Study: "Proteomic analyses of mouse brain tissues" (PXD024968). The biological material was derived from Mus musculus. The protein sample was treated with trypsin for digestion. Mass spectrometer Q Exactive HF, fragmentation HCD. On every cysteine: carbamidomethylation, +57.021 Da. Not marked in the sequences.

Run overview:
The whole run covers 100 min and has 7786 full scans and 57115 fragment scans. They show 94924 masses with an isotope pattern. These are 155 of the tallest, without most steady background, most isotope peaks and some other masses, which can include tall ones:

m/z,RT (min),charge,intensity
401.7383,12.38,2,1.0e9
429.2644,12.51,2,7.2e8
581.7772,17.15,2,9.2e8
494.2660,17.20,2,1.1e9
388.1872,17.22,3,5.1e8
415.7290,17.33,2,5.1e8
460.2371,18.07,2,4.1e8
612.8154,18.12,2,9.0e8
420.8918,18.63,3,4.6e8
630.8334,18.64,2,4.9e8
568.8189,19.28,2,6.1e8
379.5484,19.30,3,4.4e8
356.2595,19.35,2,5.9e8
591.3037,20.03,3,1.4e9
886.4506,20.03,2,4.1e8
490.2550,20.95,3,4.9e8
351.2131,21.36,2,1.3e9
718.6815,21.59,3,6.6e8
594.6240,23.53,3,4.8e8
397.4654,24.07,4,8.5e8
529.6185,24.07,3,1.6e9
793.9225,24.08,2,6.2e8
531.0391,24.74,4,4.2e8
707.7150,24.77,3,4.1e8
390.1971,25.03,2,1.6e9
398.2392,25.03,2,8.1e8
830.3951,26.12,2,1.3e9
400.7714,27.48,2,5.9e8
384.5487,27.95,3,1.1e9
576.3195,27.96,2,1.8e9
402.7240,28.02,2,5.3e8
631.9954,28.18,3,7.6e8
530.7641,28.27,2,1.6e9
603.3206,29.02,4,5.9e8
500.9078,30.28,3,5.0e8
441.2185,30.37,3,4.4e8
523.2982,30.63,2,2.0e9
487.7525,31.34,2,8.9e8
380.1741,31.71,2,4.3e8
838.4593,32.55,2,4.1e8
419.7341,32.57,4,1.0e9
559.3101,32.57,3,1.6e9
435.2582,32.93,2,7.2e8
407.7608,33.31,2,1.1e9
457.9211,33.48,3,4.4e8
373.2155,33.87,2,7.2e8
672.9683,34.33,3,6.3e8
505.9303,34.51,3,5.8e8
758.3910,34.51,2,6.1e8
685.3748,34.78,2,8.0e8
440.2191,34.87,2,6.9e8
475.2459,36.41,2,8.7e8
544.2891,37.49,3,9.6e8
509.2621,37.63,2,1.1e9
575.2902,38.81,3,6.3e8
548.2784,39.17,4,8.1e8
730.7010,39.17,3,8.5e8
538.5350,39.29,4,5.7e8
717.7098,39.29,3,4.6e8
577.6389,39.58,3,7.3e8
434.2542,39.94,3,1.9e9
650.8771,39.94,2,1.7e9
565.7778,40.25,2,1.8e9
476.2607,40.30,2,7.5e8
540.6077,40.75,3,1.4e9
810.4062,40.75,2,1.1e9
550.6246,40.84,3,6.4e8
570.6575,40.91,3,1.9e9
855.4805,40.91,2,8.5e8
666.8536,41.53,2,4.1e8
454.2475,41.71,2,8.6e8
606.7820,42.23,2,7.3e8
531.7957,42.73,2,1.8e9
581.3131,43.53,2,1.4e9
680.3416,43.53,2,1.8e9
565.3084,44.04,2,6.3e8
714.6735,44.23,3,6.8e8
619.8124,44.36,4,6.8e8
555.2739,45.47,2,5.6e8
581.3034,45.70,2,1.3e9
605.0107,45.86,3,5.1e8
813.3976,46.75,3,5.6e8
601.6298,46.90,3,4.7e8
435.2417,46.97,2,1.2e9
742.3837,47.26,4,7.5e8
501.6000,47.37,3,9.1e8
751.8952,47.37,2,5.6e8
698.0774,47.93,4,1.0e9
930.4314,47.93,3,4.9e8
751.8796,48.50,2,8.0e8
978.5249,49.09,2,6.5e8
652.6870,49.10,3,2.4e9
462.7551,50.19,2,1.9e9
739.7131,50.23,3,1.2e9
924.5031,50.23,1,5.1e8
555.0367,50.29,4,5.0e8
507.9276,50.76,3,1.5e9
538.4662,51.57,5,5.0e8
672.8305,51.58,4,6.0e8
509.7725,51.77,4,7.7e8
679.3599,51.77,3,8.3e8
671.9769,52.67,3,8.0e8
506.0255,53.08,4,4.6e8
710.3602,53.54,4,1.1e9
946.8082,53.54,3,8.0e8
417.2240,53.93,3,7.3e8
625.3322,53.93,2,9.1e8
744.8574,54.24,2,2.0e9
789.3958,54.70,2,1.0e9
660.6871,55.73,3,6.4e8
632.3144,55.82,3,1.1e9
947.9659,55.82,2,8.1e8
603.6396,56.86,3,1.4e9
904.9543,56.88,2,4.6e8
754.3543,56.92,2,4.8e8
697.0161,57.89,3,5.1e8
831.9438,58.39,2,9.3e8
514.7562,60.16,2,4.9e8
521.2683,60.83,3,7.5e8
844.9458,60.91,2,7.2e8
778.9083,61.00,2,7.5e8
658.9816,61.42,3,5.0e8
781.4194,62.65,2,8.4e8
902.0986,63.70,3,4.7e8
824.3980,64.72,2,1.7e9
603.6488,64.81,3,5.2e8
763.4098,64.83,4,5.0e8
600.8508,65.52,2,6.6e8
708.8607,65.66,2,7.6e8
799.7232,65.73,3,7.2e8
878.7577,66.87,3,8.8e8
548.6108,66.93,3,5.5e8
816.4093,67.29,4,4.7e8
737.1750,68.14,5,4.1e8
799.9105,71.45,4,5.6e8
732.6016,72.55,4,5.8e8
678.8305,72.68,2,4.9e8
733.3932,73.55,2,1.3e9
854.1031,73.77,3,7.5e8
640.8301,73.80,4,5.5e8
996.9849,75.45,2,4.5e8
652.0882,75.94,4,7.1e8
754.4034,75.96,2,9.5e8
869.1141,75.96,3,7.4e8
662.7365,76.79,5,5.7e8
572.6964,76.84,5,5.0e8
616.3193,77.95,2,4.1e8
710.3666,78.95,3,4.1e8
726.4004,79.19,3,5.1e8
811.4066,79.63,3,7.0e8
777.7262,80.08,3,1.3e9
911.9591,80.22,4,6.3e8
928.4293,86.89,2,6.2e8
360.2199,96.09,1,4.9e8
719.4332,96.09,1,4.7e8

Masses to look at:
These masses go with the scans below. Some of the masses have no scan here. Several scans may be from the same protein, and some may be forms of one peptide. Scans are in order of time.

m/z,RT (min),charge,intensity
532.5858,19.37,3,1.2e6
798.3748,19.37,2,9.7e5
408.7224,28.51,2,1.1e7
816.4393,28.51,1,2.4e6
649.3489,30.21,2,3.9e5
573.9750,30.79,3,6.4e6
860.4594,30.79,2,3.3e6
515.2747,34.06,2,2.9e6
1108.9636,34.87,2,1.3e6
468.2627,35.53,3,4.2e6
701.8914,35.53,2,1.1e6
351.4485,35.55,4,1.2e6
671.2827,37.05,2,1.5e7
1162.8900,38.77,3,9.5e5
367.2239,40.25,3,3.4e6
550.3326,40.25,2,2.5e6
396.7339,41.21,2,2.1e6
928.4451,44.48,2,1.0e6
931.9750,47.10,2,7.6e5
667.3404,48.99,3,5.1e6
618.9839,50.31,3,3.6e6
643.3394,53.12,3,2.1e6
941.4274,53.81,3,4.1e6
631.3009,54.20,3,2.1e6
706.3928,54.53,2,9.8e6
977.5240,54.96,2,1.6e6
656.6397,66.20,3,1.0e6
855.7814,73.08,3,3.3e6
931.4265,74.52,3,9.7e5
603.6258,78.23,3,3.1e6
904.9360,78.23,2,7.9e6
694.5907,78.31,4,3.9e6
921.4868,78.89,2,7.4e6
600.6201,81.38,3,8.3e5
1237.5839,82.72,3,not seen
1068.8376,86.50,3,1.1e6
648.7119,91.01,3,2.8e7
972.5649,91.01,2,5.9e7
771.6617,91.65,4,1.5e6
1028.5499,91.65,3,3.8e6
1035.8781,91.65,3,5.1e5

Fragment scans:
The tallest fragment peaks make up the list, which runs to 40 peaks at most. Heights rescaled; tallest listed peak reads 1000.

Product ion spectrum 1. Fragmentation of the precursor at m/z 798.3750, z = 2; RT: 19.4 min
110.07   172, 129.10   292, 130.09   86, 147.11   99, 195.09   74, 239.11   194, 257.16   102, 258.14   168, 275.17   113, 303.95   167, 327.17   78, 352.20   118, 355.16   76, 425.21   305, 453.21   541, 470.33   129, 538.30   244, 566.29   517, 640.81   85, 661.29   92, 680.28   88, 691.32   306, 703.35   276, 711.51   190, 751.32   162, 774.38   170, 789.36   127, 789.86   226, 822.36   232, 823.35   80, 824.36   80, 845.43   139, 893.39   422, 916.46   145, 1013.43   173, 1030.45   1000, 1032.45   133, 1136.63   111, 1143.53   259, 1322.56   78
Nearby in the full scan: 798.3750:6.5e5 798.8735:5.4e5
Top hit: VDTHIHAAACMNQK
Certainty: 0.99
Identified fragments:
y_1 +K: 147.11
y_2 +Q: 275.17
y_5 +CMN: 680.28
y_6 +A: 751.32
y_7 +A: 822.36
y_8 +A: 893.39
y_9 +H: 1030.45
y_10 +I: 1143.53
y_11++ +H: 640.81
y_12++ +T: 691.32
b_4: 453.21
b_5 +I: 566.29
b_6 +H: 703.35
b_7 +A: 774.38
b_8 +A: 845.43
b_9 +A: 916.46
b_12++ +CMN: 661.29
y_1-H2O: 129.10
y_1-NH3: 130.09
y_2-NH3: 258.14
y_9-NH3: 1013.43
a_4: 425.21
a_5: 538.30
p-H2O++: 789.36
p-NH3++: 789.86
int(TH): 239.11
int(THI): 352.20
imm(H): 110.07

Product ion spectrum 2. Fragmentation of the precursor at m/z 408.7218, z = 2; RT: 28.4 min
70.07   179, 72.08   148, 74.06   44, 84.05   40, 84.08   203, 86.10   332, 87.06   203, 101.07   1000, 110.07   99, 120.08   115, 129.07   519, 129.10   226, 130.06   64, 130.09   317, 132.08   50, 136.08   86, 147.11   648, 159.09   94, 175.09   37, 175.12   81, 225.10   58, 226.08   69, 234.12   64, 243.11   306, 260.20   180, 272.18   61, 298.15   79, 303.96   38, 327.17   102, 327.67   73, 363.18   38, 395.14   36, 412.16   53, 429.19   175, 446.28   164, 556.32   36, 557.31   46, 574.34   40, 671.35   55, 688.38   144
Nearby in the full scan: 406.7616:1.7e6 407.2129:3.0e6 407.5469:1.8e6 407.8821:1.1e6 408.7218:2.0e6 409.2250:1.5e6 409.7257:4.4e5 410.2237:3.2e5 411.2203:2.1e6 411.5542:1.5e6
Top hit: GANQWIK
Certainty: 0.99
Identified fragments:
y_1 +K: 147.11
y_2 +I: 260.20
y_3 +W: 446.28
y_4 +Q: 574.34
y_5 +N: 688.38
b_2 +GA: 129.07
b_3 +N: 243.11
y_1-H2O: 129.10
y_1-NH3: 130.09
y_4-H2O: 556.32
y_4-NH3: 557.31
y_5-NH3: 671.35
b_3-H2O: 225.10
b_3-NH3: 226.08
a_2: 101.07
int(NQW): 429.19
imm(Q-NH3): 84.05
imm(K-NH3): 84.08
imm(L/I): 86.10
imm(N): 87.06
imm(W): 159.09

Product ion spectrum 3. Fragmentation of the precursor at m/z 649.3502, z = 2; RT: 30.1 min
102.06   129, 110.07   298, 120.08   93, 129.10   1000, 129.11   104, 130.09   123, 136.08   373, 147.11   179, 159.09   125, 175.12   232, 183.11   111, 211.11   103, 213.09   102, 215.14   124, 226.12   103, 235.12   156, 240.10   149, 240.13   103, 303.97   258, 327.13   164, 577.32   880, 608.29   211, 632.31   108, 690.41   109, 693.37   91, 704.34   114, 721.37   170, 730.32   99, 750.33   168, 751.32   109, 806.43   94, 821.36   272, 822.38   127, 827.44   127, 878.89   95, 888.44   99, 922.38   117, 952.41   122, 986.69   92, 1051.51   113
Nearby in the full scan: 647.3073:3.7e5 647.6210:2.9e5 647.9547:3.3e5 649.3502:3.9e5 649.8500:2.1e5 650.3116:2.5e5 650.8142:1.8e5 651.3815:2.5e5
Top hit: LNWGHIPAHPR
Certainty: 0.90
Identified fragments:
y_1 +R: 175.12
y_5: 577.32
y_6 +I: 690.41
b_5: 608.29
b_6 +I: 721.37
b_2-NH3: 211.11
b_6-NH3: 704.34
imm(H): 110.07
imm(R): 129.11
imm(W): 159.09

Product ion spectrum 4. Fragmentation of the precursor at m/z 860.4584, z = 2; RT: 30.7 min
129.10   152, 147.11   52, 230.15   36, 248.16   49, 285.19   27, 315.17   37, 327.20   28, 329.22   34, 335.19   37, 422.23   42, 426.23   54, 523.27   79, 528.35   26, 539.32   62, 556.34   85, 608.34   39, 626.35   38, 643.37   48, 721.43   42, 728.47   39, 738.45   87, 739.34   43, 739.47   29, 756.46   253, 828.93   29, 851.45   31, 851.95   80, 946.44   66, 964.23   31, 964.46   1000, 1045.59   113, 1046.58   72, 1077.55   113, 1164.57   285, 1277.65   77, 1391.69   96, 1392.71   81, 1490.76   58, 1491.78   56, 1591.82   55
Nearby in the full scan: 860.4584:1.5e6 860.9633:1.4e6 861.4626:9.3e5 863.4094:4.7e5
Top hit: KTVNLSIPQSETSSTK
Certainty: 0.99
Identified fragments:
y_1 +K: 147.11
y_2 +T: 248.16
y_3 +S: 335.19
y_4 +S: 422.23
y_5 +T: 523.27
y_7 +SE: 739.34
y_9 +PQ: 964.46
y_10 +I: 1077.55
y_11 +S: 1164.57
y_12 +L: 1277.65
y_13 +N: 1391.69
y_14 +V: 1490.76
y_15 +T: 1591.82
b_2 +KT: 230.15
b_3 +V: 329.22
b_5 +NL: 556.34
b_6 +S: 643.37
b_7 +I: 756.46
y_1-H2O: 129.10
y_9-H2O: 946.44
b_4-NH3: 426.23
b_5-NH3: 539.32
b_6-NH3: 626.35
b_7-H2O: 738.45
a_7: 728.47
p-H2O++: 851.45
p-NH3++: 851.95
int(TVN): 315.17
int(VNL): 327.20

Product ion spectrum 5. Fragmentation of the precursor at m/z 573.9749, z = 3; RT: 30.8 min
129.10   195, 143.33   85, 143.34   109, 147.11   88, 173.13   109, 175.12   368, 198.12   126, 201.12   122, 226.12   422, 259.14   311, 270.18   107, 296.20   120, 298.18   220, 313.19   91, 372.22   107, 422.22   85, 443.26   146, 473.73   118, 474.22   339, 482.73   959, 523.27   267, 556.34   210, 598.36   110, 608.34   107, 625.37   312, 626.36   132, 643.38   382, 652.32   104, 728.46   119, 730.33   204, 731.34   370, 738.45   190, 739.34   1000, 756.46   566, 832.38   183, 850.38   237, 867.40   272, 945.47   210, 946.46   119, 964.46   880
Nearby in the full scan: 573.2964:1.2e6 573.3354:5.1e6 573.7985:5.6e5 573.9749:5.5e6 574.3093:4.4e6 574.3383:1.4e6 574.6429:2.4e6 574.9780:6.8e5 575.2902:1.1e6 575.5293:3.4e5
The same neutral mass as scan 4, at another charge and at about the same time. Shared peaks include scan 4's b_5, b_6, b_7, y_1, y_4, y_5, y_7 and y_9.
Top hit: KTVNLSIPQSETSSTK
Certainty: 0.99
Identified fragments:
y_1 +K: 147.11
y_4 +SST: 422.22
y_5 +T: 523.27
y_6 +E: 652.32
y_7 +S: 739.34
y_8 +Q: 867.40
y_9 +P: 964.46
y_9++: 482.73
b_4: 443.26
b_5 +L: 556.34
b_6 +S: 643.38
b_7 +I: 756.46
y_1-H2O: 129.10
y_8-NH3: 850.38
y_9-H2O: 946.46
y_9-H2O++: 473.73
y_9-NH3++: 474.22
b_6-H2O: 625.37
b_6-H2O++: 313.19
b_7-H2O: 738.45
a_7: 728.46
int(TV-CO): 173.13
int(PQ-CO): 198.12
int(TV): 201.12
int(PQ): 226.12
int(SIP): 298.18

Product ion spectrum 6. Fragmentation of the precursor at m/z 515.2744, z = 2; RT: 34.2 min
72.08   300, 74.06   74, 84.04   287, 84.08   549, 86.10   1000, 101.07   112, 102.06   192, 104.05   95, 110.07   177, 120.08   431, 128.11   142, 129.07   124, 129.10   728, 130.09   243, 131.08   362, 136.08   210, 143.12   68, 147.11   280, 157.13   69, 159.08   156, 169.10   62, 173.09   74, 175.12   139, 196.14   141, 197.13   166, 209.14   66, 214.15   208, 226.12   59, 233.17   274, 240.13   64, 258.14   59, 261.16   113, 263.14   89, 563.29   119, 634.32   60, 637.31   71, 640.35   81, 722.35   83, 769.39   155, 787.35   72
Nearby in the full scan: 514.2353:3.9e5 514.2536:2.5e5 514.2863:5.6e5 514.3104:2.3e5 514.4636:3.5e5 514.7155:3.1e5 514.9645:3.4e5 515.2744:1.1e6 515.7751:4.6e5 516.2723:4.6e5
Top hit: LFEMAYKK
Certainty: 0.90
Identified fragments:
y_1 +K: 147.11
y_5: 640.35
y_6 +E: 769.39
b_2 +LF: 261.16
y_1-H2O: 129.10
y_1-NH3: 130.09
a_2: 233.17
imm(E-H2O): 84.04
imm(K-NH3): 84.08
imm(L/I): 86.10
imm(E): 102.06
imm(M): 104.05
imm(F): 120.08
imm(Y): 136.08

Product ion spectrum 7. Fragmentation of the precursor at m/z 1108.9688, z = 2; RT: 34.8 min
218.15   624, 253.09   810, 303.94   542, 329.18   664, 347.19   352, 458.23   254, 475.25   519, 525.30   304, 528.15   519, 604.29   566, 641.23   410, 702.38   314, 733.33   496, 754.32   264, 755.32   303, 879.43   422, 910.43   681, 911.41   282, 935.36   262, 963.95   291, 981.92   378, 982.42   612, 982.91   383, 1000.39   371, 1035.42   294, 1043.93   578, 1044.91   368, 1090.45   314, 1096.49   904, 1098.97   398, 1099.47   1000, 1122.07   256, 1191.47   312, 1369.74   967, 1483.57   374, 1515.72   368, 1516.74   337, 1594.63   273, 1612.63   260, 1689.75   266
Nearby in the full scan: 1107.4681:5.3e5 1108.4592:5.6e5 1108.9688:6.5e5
Top hit: HDCDLLREQYEEEMEAK and a sodium ion in place of a proton (+21.982 Da), position not fixed by the fragments
Certainty: 0.40
Identified fragments:
y_2 +AK: 218.15
y_3 +E: 347.19
y_13: 1689.75
y_15++ +CD: 982.91
b_2 +HD: 253.09
b_4 +CD: 528.15
b_5 +L: 641.23
b_6 +L: 754.32
b_7 +R: 910.43
b_15++: 1000.39
y_3-H2O: 329.18

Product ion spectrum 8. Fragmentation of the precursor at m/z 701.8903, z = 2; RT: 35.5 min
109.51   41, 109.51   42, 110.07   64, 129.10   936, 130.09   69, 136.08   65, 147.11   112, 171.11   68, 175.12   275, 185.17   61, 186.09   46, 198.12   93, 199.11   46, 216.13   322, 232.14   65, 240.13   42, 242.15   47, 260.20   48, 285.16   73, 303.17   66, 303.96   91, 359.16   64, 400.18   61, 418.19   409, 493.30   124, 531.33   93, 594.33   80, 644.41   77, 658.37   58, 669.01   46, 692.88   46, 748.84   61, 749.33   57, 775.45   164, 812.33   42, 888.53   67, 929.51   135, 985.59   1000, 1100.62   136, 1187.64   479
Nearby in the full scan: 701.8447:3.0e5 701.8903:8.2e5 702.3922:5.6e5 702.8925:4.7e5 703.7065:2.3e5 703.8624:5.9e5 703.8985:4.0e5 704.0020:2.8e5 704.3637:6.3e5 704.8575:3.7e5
Top hit: SKSDPIMLLKDR
Certainty: 0.99
Identified fragments:
y_1 +R: 175.12
y_4 +LKD: 531.33
y_5 +L: 644.41
y_6 +M: 775.45
y_7 +I: 888.53
y_8 +P: 985.59
y_8++: 493.30
y_9 +D: 1100.62
y_10 +S: 1187.64
y_10++: 594.33
y_11++ +K: 658.37
b_2 +SK: 216.13
b_3 +S: 303.17
b_4 +D: 418.19
b_2-H2O: 198.12
b_2-NH3: 199.11
b_3-H2O: 285.16
b_4-H2O: 400.18
p-H2O++: 692.88

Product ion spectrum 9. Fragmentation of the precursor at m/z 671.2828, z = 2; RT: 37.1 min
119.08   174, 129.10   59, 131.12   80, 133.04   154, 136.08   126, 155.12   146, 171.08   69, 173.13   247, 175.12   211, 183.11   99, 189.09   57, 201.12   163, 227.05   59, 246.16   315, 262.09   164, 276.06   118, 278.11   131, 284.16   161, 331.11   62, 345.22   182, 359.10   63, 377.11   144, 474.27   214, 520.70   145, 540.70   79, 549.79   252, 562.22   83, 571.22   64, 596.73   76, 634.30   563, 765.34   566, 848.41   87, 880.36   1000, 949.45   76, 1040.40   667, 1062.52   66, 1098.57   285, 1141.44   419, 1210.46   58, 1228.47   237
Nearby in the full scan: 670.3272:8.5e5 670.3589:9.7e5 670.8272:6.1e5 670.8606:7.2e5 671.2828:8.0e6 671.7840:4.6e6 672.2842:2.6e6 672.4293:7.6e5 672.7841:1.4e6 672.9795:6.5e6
Top hit: LSTCDMCEVAR
Certainty: 0.99
Identified fragments:
y_1 +R: 175.12
y_2 +A: 246.16
y_3 +V: 345.22
y_4 +E: 474.27
y_5 +C: 634.30
y_6 +M: 765.34
y_7 +D: 880.36
y_8 +C: 1040.40
y_8++: 520.70
y_9 +T: 1141.44
y_9++: 571.22
y_10 +S: 1228.47
b_2 +LS: 201.12
y_9-H2O++: 562.22
y_10-H2O: 1210.46
b_2-H2O: 183.11
b_3-H2O: 284.16
a_2: 173.13
int(ST-H2O): 171.08
int(ST): 189.09
int(TC): 262.09
int(CD): 276.06
int(TCD-H2O): 359.10
int(TCD): 377.11
imm(C(cam)): 133.04

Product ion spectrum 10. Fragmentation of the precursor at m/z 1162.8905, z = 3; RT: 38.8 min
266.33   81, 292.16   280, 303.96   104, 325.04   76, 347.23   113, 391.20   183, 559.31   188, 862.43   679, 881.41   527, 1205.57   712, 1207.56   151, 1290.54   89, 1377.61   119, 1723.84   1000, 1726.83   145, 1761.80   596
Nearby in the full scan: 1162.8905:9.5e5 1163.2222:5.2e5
Top hit: unassigned

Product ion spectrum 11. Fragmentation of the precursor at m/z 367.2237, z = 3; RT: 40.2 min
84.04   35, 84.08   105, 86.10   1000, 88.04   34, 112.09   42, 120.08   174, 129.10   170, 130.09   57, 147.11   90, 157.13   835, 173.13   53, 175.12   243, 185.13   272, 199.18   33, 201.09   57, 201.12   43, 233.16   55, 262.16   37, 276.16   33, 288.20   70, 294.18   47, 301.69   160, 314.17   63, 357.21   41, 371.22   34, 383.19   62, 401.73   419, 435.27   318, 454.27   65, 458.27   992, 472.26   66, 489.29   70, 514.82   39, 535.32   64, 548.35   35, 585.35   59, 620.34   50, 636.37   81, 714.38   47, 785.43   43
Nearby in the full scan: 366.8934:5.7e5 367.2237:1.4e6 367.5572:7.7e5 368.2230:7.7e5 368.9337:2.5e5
Top hit: AILAELTGRR
Certainty: 0.99
Identified fragments:
y_1 +R: 175.12
y_5++: 301.69
y_7++ +AE: 401.73
y_8++ +L: 458.27
y_9++ +I: 514.82
b_2 +AI: 185.13
y_3-NH3: 371.22
y_4-NH3: 472.26
y_5-NH3: 585.35
y_6-NH3: 714.38
y_6-H2O++: 357.21
y_7-NH3: 785.43
a_2: 157.13
int(AE): 201.09
int(LAE): 314.17
imm(E-H2O): 84.04
imm(L/I): 86.10
imm(R-NH3): 112.09

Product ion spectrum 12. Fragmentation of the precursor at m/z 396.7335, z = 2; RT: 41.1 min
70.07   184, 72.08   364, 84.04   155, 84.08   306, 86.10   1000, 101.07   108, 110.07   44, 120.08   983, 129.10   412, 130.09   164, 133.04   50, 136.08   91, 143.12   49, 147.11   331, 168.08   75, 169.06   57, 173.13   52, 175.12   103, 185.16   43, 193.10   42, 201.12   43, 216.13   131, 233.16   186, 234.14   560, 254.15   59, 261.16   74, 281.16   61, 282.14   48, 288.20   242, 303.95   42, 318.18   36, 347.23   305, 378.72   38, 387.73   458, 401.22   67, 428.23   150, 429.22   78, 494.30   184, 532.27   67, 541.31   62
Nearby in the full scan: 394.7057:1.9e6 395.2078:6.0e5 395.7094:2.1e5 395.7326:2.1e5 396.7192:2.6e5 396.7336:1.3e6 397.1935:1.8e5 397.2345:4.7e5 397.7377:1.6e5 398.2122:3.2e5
Top hit: QGLFLSK
Certainty: 0.98
Identified fragments:
y_1 +K: 147.11
y_2 +S: 234.14
y_3 +L: 347.23
y_4 +F: 494.30
y_1-H2O: 129.10
y_1-NH3: 130.09
y_2-H2O: 216.13
b_2-H2O: 168.08
b_2-NH3: 169.06
b_3-H2O: 281.16
b_3-NH3: 282.14
b_4-H2O: 428.23
b_4-NH3: 429.22
b_5-H2O: 541.31
a_1: 101.07
p-H2O++: 387.73
int(LS-CO): 173.13
int(LS): 201.12
int(LF-CO): 233.16
int(LF): 261.16
int(GLF): 318.18
imm(Q-NH3): 84.04
imm(K-NH3): 84.08
imm(L/I): 86.10
imm(F): 120.08

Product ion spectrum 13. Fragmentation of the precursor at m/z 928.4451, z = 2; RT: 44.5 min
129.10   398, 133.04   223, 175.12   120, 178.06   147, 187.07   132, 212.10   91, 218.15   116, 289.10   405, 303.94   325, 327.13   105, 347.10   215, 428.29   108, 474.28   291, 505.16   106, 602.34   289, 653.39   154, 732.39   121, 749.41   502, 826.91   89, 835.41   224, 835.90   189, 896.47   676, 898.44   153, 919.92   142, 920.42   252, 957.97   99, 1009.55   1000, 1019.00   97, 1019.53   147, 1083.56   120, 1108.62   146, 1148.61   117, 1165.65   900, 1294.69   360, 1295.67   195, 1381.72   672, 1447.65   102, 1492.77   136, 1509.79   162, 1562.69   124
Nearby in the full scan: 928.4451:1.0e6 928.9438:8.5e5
Top hit: GECQSEGVLFFQGNRK
Certainty: 0.99
Identified fragments:
y_4: 474.28
y_5 +Q: 602.34
y_6 +F: 749.41
y_7 +F: 896.47
y_8 +L: 1009.55
y_9 +V: 1108.62
y_10 +G: 1165.65
y_11 +E: 1294.69
y_12 +S: 1381.72
y_13 +Q: 1509.79
y_14++ +C: 835.41
b_2 +GE: 187.07
b_3 +C: 347.10
y_1-H2O: 129.10
y_6-NH3: 732.39
y_10-NH3: 1148.61
y_13-NH3: 1492.77
p-NH3++: 919.92
int(CQ): 289.10
imm(C(cam)): 133.04
p-NH3++ isotope: 920.42

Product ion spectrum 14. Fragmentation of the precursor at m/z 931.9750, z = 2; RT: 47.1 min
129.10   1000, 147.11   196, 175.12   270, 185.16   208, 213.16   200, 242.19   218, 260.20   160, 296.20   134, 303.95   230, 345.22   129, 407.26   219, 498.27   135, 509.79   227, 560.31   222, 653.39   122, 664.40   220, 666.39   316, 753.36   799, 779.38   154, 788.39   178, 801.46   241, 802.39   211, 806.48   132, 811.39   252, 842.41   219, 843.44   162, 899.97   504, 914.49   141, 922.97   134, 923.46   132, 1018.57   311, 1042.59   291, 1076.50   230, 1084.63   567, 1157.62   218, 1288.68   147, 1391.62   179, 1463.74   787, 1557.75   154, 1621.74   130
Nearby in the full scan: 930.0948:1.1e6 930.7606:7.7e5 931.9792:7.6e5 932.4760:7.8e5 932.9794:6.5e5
Top hit: LKGEM(+15.99)MDLQHGSLFLK
Certainty: 0.75
Next best: LKGEMM(+15.99)DLQHGSLFLK (confidence 0.25)
Identified fragments (best match):
y_1 +K: 147.11
y_2 +L: 260.20
y_3 +F: 407.26
y_6 +GSL: 664.40
y_7 +H: 801.46
y_9 +LQ: 1042.59
y_10 +D: 1157.62
y_11 +M: 1288.68
y_14 +GEM(+15.99): 1621.74
y_14++: 811.39
b_2 +LK: 242.19
b_14++: 802.39
y_1-H2O: 129.10
p-CH4SO++: 899.97
p-H2O++: 922.97
p-NH3++: 923.46

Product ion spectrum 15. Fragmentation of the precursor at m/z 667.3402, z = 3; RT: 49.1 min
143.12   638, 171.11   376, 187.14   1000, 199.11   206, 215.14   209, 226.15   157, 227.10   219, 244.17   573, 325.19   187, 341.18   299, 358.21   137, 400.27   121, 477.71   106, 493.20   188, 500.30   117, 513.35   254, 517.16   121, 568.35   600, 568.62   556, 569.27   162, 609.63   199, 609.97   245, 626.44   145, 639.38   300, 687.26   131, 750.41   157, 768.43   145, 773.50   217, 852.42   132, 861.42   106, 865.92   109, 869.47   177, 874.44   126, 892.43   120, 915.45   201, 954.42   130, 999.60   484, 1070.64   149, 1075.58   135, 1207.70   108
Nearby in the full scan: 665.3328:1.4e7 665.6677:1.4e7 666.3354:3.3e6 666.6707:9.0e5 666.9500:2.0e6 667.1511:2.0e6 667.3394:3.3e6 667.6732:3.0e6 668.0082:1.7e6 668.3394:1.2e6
Top hit: no confident match

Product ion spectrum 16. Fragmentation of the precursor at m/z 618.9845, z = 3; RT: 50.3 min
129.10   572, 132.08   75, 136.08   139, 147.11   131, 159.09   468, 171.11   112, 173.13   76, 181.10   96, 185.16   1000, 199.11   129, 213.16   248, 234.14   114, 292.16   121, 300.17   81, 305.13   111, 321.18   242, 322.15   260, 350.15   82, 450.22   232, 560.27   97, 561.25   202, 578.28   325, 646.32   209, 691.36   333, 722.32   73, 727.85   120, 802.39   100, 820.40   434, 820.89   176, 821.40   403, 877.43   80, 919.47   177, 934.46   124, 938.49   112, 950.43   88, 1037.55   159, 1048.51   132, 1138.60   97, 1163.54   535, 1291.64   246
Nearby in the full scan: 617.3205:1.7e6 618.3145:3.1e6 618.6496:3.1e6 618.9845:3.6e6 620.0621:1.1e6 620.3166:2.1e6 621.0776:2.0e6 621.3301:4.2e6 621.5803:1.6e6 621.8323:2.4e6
Top hit: unassigned
Some peaks fit a peptide that may have been co-isolated: VLWYKDEVEIQESSK, charge 3, m/z 618.32; its peaks: y_1 147.11, b_2 213.16, y_2 234.14, y_3 321.18, y_4 450.22, y_5 578.28, y_6 691.36, y_7 820.40, y_8 919.47, b_7 934.46, y_9 1048.51, y_10 1163.54, y_11 1291.64

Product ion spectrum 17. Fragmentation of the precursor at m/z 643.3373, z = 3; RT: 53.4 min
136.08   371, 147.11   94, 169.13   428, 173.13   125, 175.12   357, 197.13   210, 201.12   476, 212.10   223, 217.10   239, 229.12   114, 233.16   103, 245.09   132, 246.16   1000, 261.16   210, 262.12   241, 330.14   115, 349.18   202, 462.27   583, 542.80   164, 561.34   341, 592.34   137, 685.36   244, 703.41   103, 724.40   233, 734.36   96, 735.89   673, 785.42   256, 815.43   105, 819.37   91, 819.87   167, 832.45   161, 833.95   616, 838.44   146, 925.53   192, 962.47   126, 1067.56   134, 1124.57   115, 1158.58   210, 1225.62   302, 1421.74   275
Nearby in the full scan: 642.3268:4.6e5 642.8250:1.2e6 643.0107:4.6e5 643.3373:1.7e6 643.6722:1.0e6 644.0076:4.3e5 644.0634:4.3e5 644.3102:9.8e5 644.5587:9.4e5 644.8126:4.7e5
Top hit: FNPVTGEVPPRYPLDAR
Certainty: 0.99
Identified fragments:
y_1 +R: 175.12
y_2 +A: 246.16
y_9++: 542.80
y_10++ +V: 592.34
y_12++ +GE: 685.36
y_13++ +T: 735.89
y_14++ +V: 785.42
y_15++ +P: 833.95
b_2 +FN: 262.12
y_9-NH3: 1067.56
b_2-NH3: 245.09
int(PV-CO): 169.13
int(VT-CO): 173.13
int(PV): 197.13
int(VT): 201.12
int(NP): 212.10
int(EV): 229.12
imm(Y): 136.08

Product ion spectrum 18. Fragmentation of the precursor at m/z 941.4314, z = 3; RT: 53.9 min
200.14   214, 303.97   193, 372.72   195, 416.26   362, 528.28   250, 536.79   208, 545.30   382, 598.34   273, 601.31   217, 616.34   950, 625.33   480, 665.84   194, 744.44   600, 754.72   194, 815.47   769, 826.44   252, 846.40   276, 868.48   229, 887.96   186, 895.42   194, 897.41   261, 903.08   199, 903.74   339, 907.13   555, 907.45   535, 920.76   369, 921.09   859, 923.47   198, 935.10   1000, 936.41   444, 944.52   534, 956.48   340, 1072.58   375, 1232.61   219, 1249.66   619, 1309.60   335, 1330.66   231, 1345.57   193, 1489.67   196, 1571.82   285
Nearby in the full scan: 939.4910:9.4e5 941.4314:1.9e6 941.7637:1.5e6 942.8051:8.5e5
Top hit: unknown

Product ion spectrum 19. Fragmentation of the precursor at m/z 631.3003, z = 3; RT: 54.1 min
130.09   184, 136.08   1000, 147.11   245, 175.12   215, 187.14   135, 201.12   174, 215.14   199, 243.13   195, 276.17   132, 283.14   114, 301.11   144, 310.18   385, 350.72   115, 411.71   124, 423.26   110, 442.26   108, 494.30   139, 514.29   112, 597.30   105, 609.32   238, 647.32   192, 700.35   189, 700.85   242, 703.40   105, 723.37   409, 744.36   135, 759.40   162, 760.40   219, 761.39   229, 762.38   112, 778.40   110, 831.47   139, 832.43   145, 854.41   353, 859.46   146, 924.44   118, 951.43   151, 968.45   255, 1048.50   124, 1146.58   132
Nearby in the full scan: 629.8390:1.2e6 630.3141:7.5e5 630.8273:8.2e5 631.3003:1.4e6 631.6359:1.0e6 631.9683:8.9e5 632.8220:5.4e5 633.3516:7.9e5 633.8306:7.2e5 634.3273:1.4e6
Top hit: FKLEENYNMNDALYK
Certainty: 0.99
Identified fragments:
y_1 +K: 147.11
y_2 +Y: 310.18
y_3 +L: 423.26
y_4 +A: 494.30
y_5 +D: 609.32
y_6 +N: 723.37
y_7 +M: 854.41
y_8 +N: 968.45
b_2 +FK: 276.17
b_6: 761.39
b_7 +Y: 924.44
y_1-NH3: 130.09
y_8-NH3: 951.43
b_6-NH3: 744.36
int(LE-CO): 215.14
int(LE): 243.13
int(NDA): 301.11
imm(Y): 136.08

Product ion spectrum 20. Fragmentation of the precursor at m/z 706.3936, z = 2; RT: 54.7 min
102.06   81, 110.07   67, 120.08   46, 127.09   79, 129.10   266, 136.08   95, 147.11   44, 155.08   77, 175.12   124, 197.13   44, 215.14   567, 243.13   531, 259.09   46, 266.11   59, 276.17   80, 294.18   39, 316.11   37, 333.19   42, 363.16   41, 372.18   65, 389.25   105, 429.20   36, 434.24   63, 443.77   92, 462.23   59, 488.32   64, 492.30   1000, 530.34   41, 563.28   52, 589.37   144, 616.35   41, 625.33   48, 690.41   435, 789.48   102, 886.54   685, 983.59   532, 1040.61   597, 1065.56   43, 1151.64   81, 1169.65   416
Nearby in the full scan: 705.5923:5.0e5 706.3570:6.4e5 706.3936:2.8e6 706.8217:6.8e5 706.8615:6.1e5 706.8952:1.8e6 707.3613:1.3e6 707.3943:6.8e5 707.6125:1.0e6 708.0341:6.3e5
Top hit: LEEGPPVTTVLTR
Certainty: 0.99
Identified fragments:
y_1 +R: 175.12
y_2 +T: 276.17
y_3 +L: 389.25
y_4 +V: 488.32
y_5 +T: 589.37
y_6 +T: 690.41
y_7 +V: 789.48
y_8 +P: 886.54
y_8++: 443.77
y_9 +P: 983.59
y_9++: 492.30
y_10 +G: 1040.61
y_11 +E: 1169.65
b_2 +LE: 243.13
b_3 +E: 372.18
b_4 +G: 429.20
y_11-H2O: 1151.64
a_2: 215.14
int(GP-CO): 127.09
int(GP): 155.08
int(PV): 197.13
int(EE): 259.09
int(PPV): 294.18
int(EEG): 316.11
imm(E): 102.06

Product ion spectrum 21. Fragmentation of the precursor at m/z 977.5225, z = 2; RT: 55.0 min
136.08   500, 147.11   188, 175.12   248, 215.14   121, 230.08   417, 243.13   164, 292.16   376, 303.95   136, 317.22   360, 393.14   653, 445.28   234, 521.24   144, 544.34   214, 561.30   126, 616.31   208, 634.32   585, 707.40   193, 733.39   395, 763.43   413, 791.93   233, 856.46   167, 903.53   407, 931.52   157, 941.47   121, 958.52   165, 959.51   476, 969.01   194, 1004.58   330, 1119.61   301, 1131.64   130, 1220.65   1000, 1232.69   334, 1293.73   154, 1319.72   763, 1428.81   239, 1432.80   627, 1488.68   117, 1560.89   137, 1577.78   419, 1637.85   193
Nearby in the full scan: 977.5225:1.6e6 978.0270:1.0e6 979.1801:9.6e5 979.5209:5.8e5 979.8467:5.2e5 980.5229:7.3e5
Relative to scan 20, the neutral mass is about 542.26 Da heavier. Shared peaks include scan 20's b_2. Moved by the same mass, divided by the ion's charge: that scan's y_3 to 931.52 (y_8 here), y_5 to 1131.64 (y_10 here), y_6 to 1232.69 (y_11 here), y_8 to 1428.81 (y_13 here), y_9++ to 763.43 (y_14++ here).
Top hit: LEEGPPVTTVLTREDGLK
Certainty: 0.90
Identified fragments:
y_1 +K: 147.11
y_3 +GL: 317.22
y_8: 931.52
y_10 +TV: 1131.64
y_11 +T: 1232.69
y_13 +PV: 1428.81
y_14++ +P: 763.43
y_15++ +G: 791.93
y_16++ +E: 856.46
b_2 +LE: 243.13
b_15: 1637.85
a_2: 215.14
p-NH3++: 969.01
Probable second peptide in the scan: NDYKLVTDTPVYVQAVK, charge 2, m/z 977.02; its peaks: b_2 230.08, b_3 393.14, y_4 445.28, y_5 544.34, b_5 634.32, y_6 707.40, b_6 733.39, y_8 903.53, y_9 1004.58, y_10 1119.61, y_11 1220.65, y_12 1319.72, y_13 1432.80

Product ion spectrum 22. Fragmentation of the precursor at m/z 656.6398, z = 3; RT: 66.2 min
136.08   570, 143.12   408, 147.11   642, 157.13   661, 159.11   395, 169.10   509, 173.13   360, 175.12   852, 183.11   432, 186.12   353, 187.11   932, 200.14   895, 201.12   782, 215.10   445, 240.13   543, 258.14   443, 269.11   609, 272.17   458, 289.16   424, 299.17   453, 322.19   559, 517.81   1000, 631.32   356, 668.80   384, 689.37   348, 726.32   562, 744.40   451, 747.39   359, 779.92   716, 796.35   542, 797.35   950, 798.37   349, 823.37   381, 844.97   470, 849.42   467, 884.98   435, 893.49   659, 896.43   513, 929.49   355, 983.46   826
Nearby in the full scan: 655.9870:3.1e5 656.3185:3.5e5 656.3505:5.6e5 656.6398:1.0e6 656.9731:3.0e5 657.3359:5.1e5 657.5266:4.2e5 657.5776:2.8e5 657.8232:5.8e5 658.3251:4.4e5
Top hit: unidentified

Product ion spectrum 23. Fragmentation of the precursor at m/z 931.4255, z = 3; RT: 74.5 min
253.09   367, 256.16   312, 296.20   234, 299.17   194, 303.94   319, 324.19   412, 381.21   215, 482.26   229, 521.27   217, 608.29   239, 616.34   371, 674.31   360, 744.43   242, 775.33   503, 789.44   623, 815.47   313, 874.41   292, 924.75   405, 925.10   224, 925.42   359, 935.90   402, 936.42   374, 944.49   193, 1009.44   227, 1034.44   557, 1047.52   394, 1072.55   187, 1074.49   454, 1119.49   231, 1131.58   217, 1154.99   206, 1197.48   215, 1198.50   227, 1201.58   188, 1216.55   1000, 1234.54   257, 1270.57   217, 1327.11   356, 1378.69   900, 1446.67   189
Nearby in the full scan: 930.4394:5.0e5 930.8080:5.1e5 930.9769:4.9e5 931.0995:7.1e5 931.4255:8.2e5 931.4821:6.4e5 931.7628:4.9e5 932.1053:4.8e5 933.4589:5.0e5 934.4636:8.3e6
Top hit: HDCDLLREQYEEEMEAKAELQR
Certainty: 0.60
Identified fragments:
y_5: 616.34
y_6 +K: 744.43
y_7 +A: 815.47
y_8 +E: 944.49
y_20++: 1270.57
b_2 +HD: 253.09
p-H2O+++: 925.42

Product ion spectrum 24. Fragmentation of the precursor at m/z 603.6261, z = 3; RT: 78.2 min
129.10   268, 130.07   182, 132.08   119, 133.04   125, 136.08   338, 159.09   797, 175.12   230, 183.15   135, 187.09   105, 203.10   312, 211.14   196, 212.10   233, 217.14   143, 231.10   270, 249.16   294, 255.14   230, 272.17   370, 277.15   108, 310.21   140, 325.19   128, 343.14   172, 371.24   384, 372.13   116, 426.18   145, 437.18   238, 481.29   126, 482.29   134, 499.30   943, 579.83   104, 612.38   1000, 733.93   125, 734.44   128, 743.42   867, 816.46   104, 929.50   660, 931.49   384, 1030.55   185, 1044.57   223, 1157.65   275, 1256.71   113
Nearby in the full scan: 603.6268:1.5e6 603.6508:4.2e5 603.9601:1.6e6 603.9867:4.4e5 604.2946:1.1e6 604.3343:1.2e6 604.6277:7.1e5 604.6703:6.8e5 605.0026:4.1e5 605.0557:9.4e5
Top hit: IYCPNMTWMIQVPR
Certainty: 0.99
Identified fragments:
y_1 +R: 175.12
y_2 +P: 272.17
y_3 +V: 371.24
y_4 +Q: 499.30
y_5 +I: 612.38
y_6 +M: 743.42
y_7 +W: 929.50
y_8 +T: 1030.55
b_2 +IY: 277.15
b_3 +C: 437.18
y_2-NH3: 255.14
y_4-H2O: 481.29
a_2: 249.16
int(PN): 212.10
int(QVP): 325.19
int(PNM): 343.14
int(CPN): 372.13
imm(C(cam)): 133.04
imm(Y): 136.08
imm(W): 159.09

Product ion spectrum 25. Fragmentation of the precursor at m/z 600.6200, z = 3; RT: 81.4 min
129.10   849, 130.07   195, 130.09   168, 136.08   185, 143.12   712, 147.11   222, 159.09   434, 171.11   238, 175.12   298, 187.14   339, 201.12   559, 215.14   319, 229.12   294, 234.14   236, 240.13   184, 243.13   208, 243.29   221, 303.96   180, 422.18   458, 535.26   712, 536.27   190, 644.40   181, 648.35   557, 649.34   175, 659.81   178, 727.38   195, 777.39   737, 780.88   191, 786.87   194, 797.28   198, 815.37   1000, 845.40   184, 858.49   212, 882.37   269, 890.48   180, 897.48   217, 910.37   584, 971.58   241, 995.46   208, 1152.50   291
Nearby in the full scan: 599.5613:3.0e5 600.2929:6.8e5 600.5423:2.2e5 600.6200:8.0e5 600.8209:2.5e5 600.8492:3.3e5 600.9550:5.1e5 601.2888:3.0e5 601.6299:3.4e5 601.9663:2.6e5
Top hit: GLGTDEDSLIEIICSR + a sodium ion in place of a proton (+21.982 Da) (site open)
Certainty: 0.90
Identified fragments:
y_1 +R: 175.12
y_3 +CS: 422.18
y_4 +I: 535.26
y_5 +I: 648.35
y_6 +E: 777.39
y_7 +I: 890.48
y_13++: 786.87
y_14++ +G: 815.37
b_2 +GL: 171.11
b_8: 797.28
b_9 +L: 910.37
b_11 +IE: 1152.50
a_2: 143.12
int(SL): 201.12
int(IE-CO): 215.14
int(IE): 243.13

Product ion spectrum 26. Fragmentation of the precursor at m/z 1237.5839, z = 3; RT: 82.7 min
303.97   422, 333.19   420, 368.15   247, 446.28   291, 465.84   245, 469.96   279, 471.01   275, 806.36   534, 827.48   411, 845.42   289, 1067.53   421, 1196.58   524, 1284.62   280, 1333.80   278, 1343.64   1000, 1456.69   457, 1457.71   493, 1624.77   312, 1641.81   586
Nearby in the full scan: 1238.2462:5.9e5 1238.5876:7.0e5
Top hit: YNGKDEVCLTLYGDGAANQGQIFEAYNMAALWK
Certainty: 0.90
Identified fragments:
y_2 +WK: 333.19
y_3 +L: 446.28
y_9: 1067.53
y_10 +E: 1196.58
y_11 +F: 1343.64
y_14 +GQI: 1641.81
y_29++: 1624.77
b_7: 806.36
b_12: 1456.69

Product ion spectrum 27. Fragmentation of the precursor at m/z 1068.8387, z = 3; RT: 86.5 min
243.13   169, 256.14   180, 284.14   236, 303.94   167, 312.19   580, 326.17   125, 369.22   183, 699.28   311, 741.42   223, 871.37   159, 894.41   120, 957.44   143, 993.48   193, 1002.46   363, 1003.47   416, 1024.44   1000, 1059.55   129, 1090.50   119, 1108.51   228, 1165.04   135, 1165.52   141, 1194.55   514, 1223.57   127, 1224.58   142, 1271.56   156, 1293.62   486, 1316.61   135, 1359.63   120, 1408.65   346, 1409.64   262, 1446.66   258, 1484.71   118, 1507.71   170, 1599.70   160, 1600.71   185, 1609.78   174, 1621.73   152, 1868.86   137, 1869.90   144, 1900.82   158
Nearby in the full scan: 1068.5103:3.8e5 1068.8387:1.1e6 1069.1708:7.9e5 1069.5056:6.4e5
Top hit: CPETLFQLSFIGMESAGIHETTYNSIMK
Certainty: 0.40
Identified fragments:
y_20++: 1108.51
y_21++ +L: 1165.04
b_10: 1223.57
b_17: 1868.86
y_23-H2O++: 1293.62
b_13-NH3: 1507.71
b_10 isotope: 1224.58

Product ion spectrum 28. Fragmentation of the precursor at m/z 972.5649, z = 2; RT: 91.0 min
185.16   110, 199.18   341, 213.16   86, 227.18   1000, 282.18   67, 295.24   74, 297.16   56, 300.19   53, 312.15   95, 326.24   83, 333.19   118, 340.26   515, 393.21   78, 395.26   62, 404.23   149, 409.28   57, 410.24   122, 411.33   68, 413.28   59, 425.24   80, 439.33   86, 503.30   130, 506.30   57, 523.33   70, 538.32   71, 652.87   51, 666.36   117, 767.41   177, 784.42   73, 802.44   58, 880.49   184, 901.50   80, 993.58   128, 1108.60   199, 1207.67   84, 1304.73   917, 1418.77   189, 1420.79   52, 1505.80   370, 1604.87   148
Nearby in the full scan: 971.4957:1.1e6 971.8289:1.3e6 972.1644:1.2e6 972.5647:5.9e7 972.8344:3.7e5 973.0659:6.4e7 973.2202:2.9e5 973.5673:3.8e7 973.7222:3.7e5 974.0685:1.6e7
Top hit: LLIVSNPVDILTYVAWK
Certainty: 0.99
Identified fragments:
y_2 +WK: 333.19
y_3 +A: 404.23
y_4 +V: 503.30
y_5 +Y: 666.36
y_6 +T: 767.41
y_7 +L: 880.49
y_8 +I: 993.58
y_9 +D: 1108.60
y_10 +V: 1207.67
y_11 +P: 1304.73
y_11++: 652.87
y_12 +N: 1418.77
y_13 +S: 1505.80
y_14 +V: 1604.87
b_2 +LL: 227.18
b_3 +I: 340.26
b_4 +V: 439.33
a_2: 199.18
a_4: 411.33
int(IV-CO): 185.16
int(IV): 213.16
int(IVS-H2O): 282.18
int(IVS): 300.19
int(PVD): 312.15
int(LIV): 326.24
int(LIVS): 413.28
int(PVDI): 425.24
int(PVDIL): 538.32

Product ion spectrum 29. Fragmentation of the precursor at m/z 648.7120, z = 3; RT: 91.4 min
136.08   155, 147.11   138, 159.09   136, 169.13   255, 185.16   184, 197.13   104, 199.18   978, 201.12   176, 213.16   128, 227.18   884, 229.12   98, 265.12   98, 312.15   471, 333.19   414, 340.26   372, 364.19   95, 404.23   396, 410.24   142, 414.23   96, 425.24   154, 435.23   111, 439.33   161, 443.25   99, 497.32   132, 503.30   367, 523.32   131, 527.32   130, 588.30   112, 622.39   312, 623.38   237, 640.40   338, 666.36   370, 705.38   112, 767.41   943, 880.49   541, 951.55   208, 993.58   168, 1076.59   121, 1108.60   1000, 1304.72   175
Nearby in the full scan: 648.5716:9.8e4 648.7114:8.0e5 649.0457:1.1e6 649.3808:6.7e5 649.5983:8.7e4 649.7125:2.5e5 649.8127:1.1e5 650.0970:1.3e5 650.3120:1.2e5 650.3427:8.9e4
The same neutral mass as scan 28, at another charge and at about the same time. Recurring here: that scan's y_3, y_4, y_5, y_6, y_7, y_8, y_9 and y_11.
Top hit: LLIVSNPVDILTYVAWK
Certainty: 0.99
Identified fragments:
y_1 +K: 147.11
y_2 +W: 333.19
y_3 +A: 404.23
y_4 +V: 503.30
y_5 +Y: 666.36
y_6 +T: 767.41
y_7 +L: 880.49
y_8 +I: 993.58
y_9 +D: 1108.60
y_11 +PV: 1304.72
b_2 +LL: 227.18
b_3 +I: 340.26
b_4 +V: 439.33
b_6 +SN: 640.40
b_9 +PVD: 951.55
b_6-H2O: 622.39
b_6-NH3: 623.38
a_2: 199.18
int(PV-CO): 169.13
int(IV-CO): 185.16
int(PV): 197.13
int(DI-CO): 201.12
int(IV): 213.16
int(DI): 229.12
int(TY): 265.12
int(PVD): 312.15
int(TYV): 364.19
int(IVSN): 414.23
int(PVDI): 425.24
int(TYVA): 435.23
int(DILT): 443.25
imm(Y): 136.08
imm(W): 159.09

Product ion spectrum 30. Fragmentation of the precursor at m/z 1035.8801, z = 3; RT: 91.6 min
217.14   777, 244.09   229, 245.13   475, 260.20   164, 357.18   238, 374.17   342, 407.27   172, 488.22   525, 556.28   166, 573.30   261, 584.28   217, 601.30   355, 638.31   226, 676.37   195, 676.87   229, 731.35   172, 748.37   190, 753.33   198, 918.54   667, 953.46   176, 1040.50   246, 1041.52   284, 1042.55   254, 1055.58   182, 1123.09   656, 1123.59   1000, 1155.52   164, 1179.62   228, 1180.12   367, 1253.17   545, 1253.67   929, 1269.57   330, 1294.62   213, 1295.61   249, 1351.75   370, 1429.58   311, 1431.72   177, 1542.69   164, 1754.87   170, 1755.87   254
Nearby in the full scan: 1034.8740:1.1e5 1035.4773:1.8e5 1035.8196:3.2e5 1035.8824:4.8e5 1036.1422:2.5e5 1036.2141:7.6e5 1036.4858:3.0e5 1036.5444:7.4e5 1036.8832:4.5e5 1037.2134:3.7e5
Top hit: MLENIFLPVFEATINPQAHPDLSVFLK with a sodium ion in place of a proton (+21.982 Da); the site is not settled
Certainty: 0.40
Identified fragments:
y_2 +LK: 260.20
y_3 +F: 407.27
y_8: 918.54
y_9 +H: 1055.58
y_12 +PQA: 1351.75
y_12++: 676.37
y_20++: 1123.09
y_21++ +L: 1179.62
y_22++ +F: 1253.17
b_2 +ML: 245.13
b_3 +E: 374.17
b_4 +N: 488.22
b_5 +I: 601.30
b_6 +F: 748.37
b_15: 1754.87
b_5-NH3: 584.28
b_6-NH3: 731.35
a_2: 217.14
a_5: 573.30
int(EN): 244.09
int(LEN): 357.18
y_12++ isotope: 676.87
y_20++ isotope: 1123.59
y_21++ isotope: 1180.12
y_22++ isotope: 1253.67
b_15 isotope: 1755.87

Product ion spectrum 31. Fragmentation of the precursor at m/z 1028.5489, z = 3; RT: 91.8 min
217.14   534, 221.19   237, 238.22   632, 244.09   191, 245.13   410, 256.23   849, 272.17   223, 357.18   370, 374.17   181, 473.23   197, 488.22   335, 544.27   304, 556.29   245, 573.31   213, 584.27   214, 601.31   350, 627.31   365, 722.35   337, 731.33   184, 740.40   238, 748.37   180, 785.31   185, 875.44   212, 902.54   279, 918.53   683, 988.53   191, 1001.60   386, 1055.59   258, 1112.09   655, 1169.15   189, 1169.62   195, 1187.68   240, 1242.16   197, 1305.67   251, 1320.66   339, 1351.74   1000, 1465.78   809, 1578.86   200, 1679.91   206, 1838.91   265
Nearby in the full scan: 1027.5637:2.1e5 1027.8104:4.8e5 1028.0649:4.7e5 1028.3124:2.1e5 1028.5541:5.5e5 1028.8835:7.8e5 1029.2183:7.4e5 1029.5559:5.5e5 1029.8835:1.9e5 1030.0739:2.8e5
Top hit: MLENIFLPVFEATINPQAHPDLSVFLK
Certainty: 0.90
Identified fragments:
y_8: 918.53
y_9 +H: 1055.59
y_12 +PQA: 1351.74
y_13 +N: 1465.78
y_14 +I: 1578.86
y_15 +T: 1679.91
y_20++: 1112.09
y_22++ +FL: 1242.16
b_2 +ML: 245.13
b_3 +E: 374.17
b_4 +N: 488.22
b_5 +I: 601.31
b_6 +F: 748.37
b_5-NH3: 584.27
a_2: 217.14
a_5: 573.31
int(EN): 244.09
int(LEN): 357.18
int(PVFEA): 544.27

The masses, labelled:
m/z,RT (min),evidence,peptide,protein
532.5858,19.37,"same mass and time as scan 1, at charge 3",VDTHIHAAACMNQK,Ampd1 (or a close relative)
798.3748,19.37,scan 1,VDTHIHAAACMNQK,Ampd1 (or a close relative)
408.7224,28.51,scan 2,GANQWIK,Pdha1
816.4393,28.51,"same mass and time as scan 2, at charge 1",GANQWIK,Pdha1
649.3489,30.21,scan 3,LNWGHIPAHPR,Hspg2
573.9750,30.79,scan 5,KTVNLSIPQSETSSTK,Ampd1
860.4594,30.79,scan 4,KTVNLSIPQSETSSTK,Ampd1
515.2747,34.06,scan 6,LFEMAYKK,Hspa9
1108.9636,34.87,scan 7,"HDCDLLREQYEEEMEAK, carrying a sodium ion in place of a proton (+21.982 Da) at an undetermined site (only a guess)","Myh6, if the peptide is right"
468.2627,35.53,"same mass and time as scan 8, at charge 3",SKSDPIMLLKDR,Pdha1
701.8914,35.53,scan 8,SKSDPIMLLKDR,Pdha1
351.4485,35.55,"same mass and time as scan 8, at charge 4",SKSDPIMLLKDR,Pdha1
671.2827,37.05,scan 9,LSTCDMCEVAR,Ampd1
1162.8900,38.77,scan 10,unassigned,-
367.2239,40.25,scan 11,AILAELTGRR,Pdha1
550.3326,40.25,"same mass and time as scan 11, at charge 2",AILAELTGRR,Pdha1
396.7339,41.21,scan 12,QGLFLSK,Serpinb6 (or a close relative)
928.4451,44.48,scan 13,GECQSEGVLFFQGNRK,Hpx
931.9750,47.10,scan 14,LKGEM(+15.99)MDLQHGSLFLK (site uncertain),Ldha
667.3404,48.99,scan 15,unassigned,-
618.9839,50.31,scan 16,unassigned,-
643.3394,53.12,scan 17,FNPVTGEVPPRYPLDAR,Hpx
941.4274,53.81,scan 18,unassigned,-
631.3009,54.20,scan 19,FKLEENYNMNDALYK,Serpinb6
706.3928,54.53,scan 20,LEEGPPVTTVLTR,Pdha1
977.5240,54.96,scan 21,LEEGPPVTTVLTREDGLK,Pdha1
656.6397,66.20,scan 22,unassigned,-
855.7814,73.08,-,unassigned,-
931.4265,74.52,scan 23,HDCDLLREQYEEEMEAKAELQR (uncertain),"Myh6, if the peptide is right"
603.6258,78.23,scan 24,IYCPNMTWMIQVPR,Ampd1
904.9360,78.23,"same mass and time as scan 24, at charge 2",IYCPNMTWMIQVPR,Ampd1
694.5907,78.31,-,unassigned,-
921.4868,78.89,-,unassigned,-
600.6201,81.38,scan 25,"GLGTDEDSLIEIICSR and a sodium ion in place of a proton (+21.982 Da), position not fixed by the fragments",Anxa2
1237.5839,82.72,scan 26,YNGKDEVCLTLYGDGAANQGQIFEAYNMAALWK,Pdha1
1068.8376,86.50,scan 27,CPETLFQLSFIGMESAGIHETTYNSIMK (only a guess),-
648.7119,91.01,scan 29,LLIVSNPVDILTYVAWK,Ldha
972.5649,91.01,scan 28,LLIVSNPVDILTYVAWK,Ldha
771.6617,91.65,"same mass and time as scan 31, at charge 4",MLENIFLPVFEATINPQAHPDLSVFLK,Ampd1
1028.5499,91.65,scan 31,MLENIFLPVFEATINPQAHPDLSVFLK,Ampd1
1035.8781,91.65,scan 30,MLENIFLPVFEATINPQAHPDLSVFLK with a sodium ion in place of a proton (+21.982 Da) (unlocalised) (only a guess),"Ampd1, if the peptide is right"

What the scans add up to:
- Scans 1, 4, 5, 9, 24 and 31: 5 peptides of AMP deaminase 1 (Ampd1, Q3V1D3). These scans cover residues 78-93, 298-311, 446-459, 476-502 and 672-682 of its 745 residues. 1 of the peptides could also come from a close relative. Scan 30 may belong here too.
- Scans 2, 8, 11, 20, 21 and 26: 6 peptides of Pyruvate dehydrogenase E1 component subunit alpha, somatic form, mitochondrial (Pdha1, P35486). These scans cover residues 46-63, 133-142, 183-215, 312-323 and 379-385 of its 390 residues.
- Scans 12 and 19: 2 peptides of Serpin B6 (Serpinb6, Q60854). These scans cover residues 276-290 and 310-316 of its 378 residues. 1 of the peptides could also come from a close relative.
- Scans 13 and 17: 2 peptides of Hemopexin (Hpx, Q91X72). These scans cover residues 151-166 and 208-224 of its 460 residues.
- Scans 14, 28 and 29: 2 peptides of L-lactate dehydrogenase A chain (Ldha, P06151). These scans cover residues 58-73 and 133-149 of its 332 residues.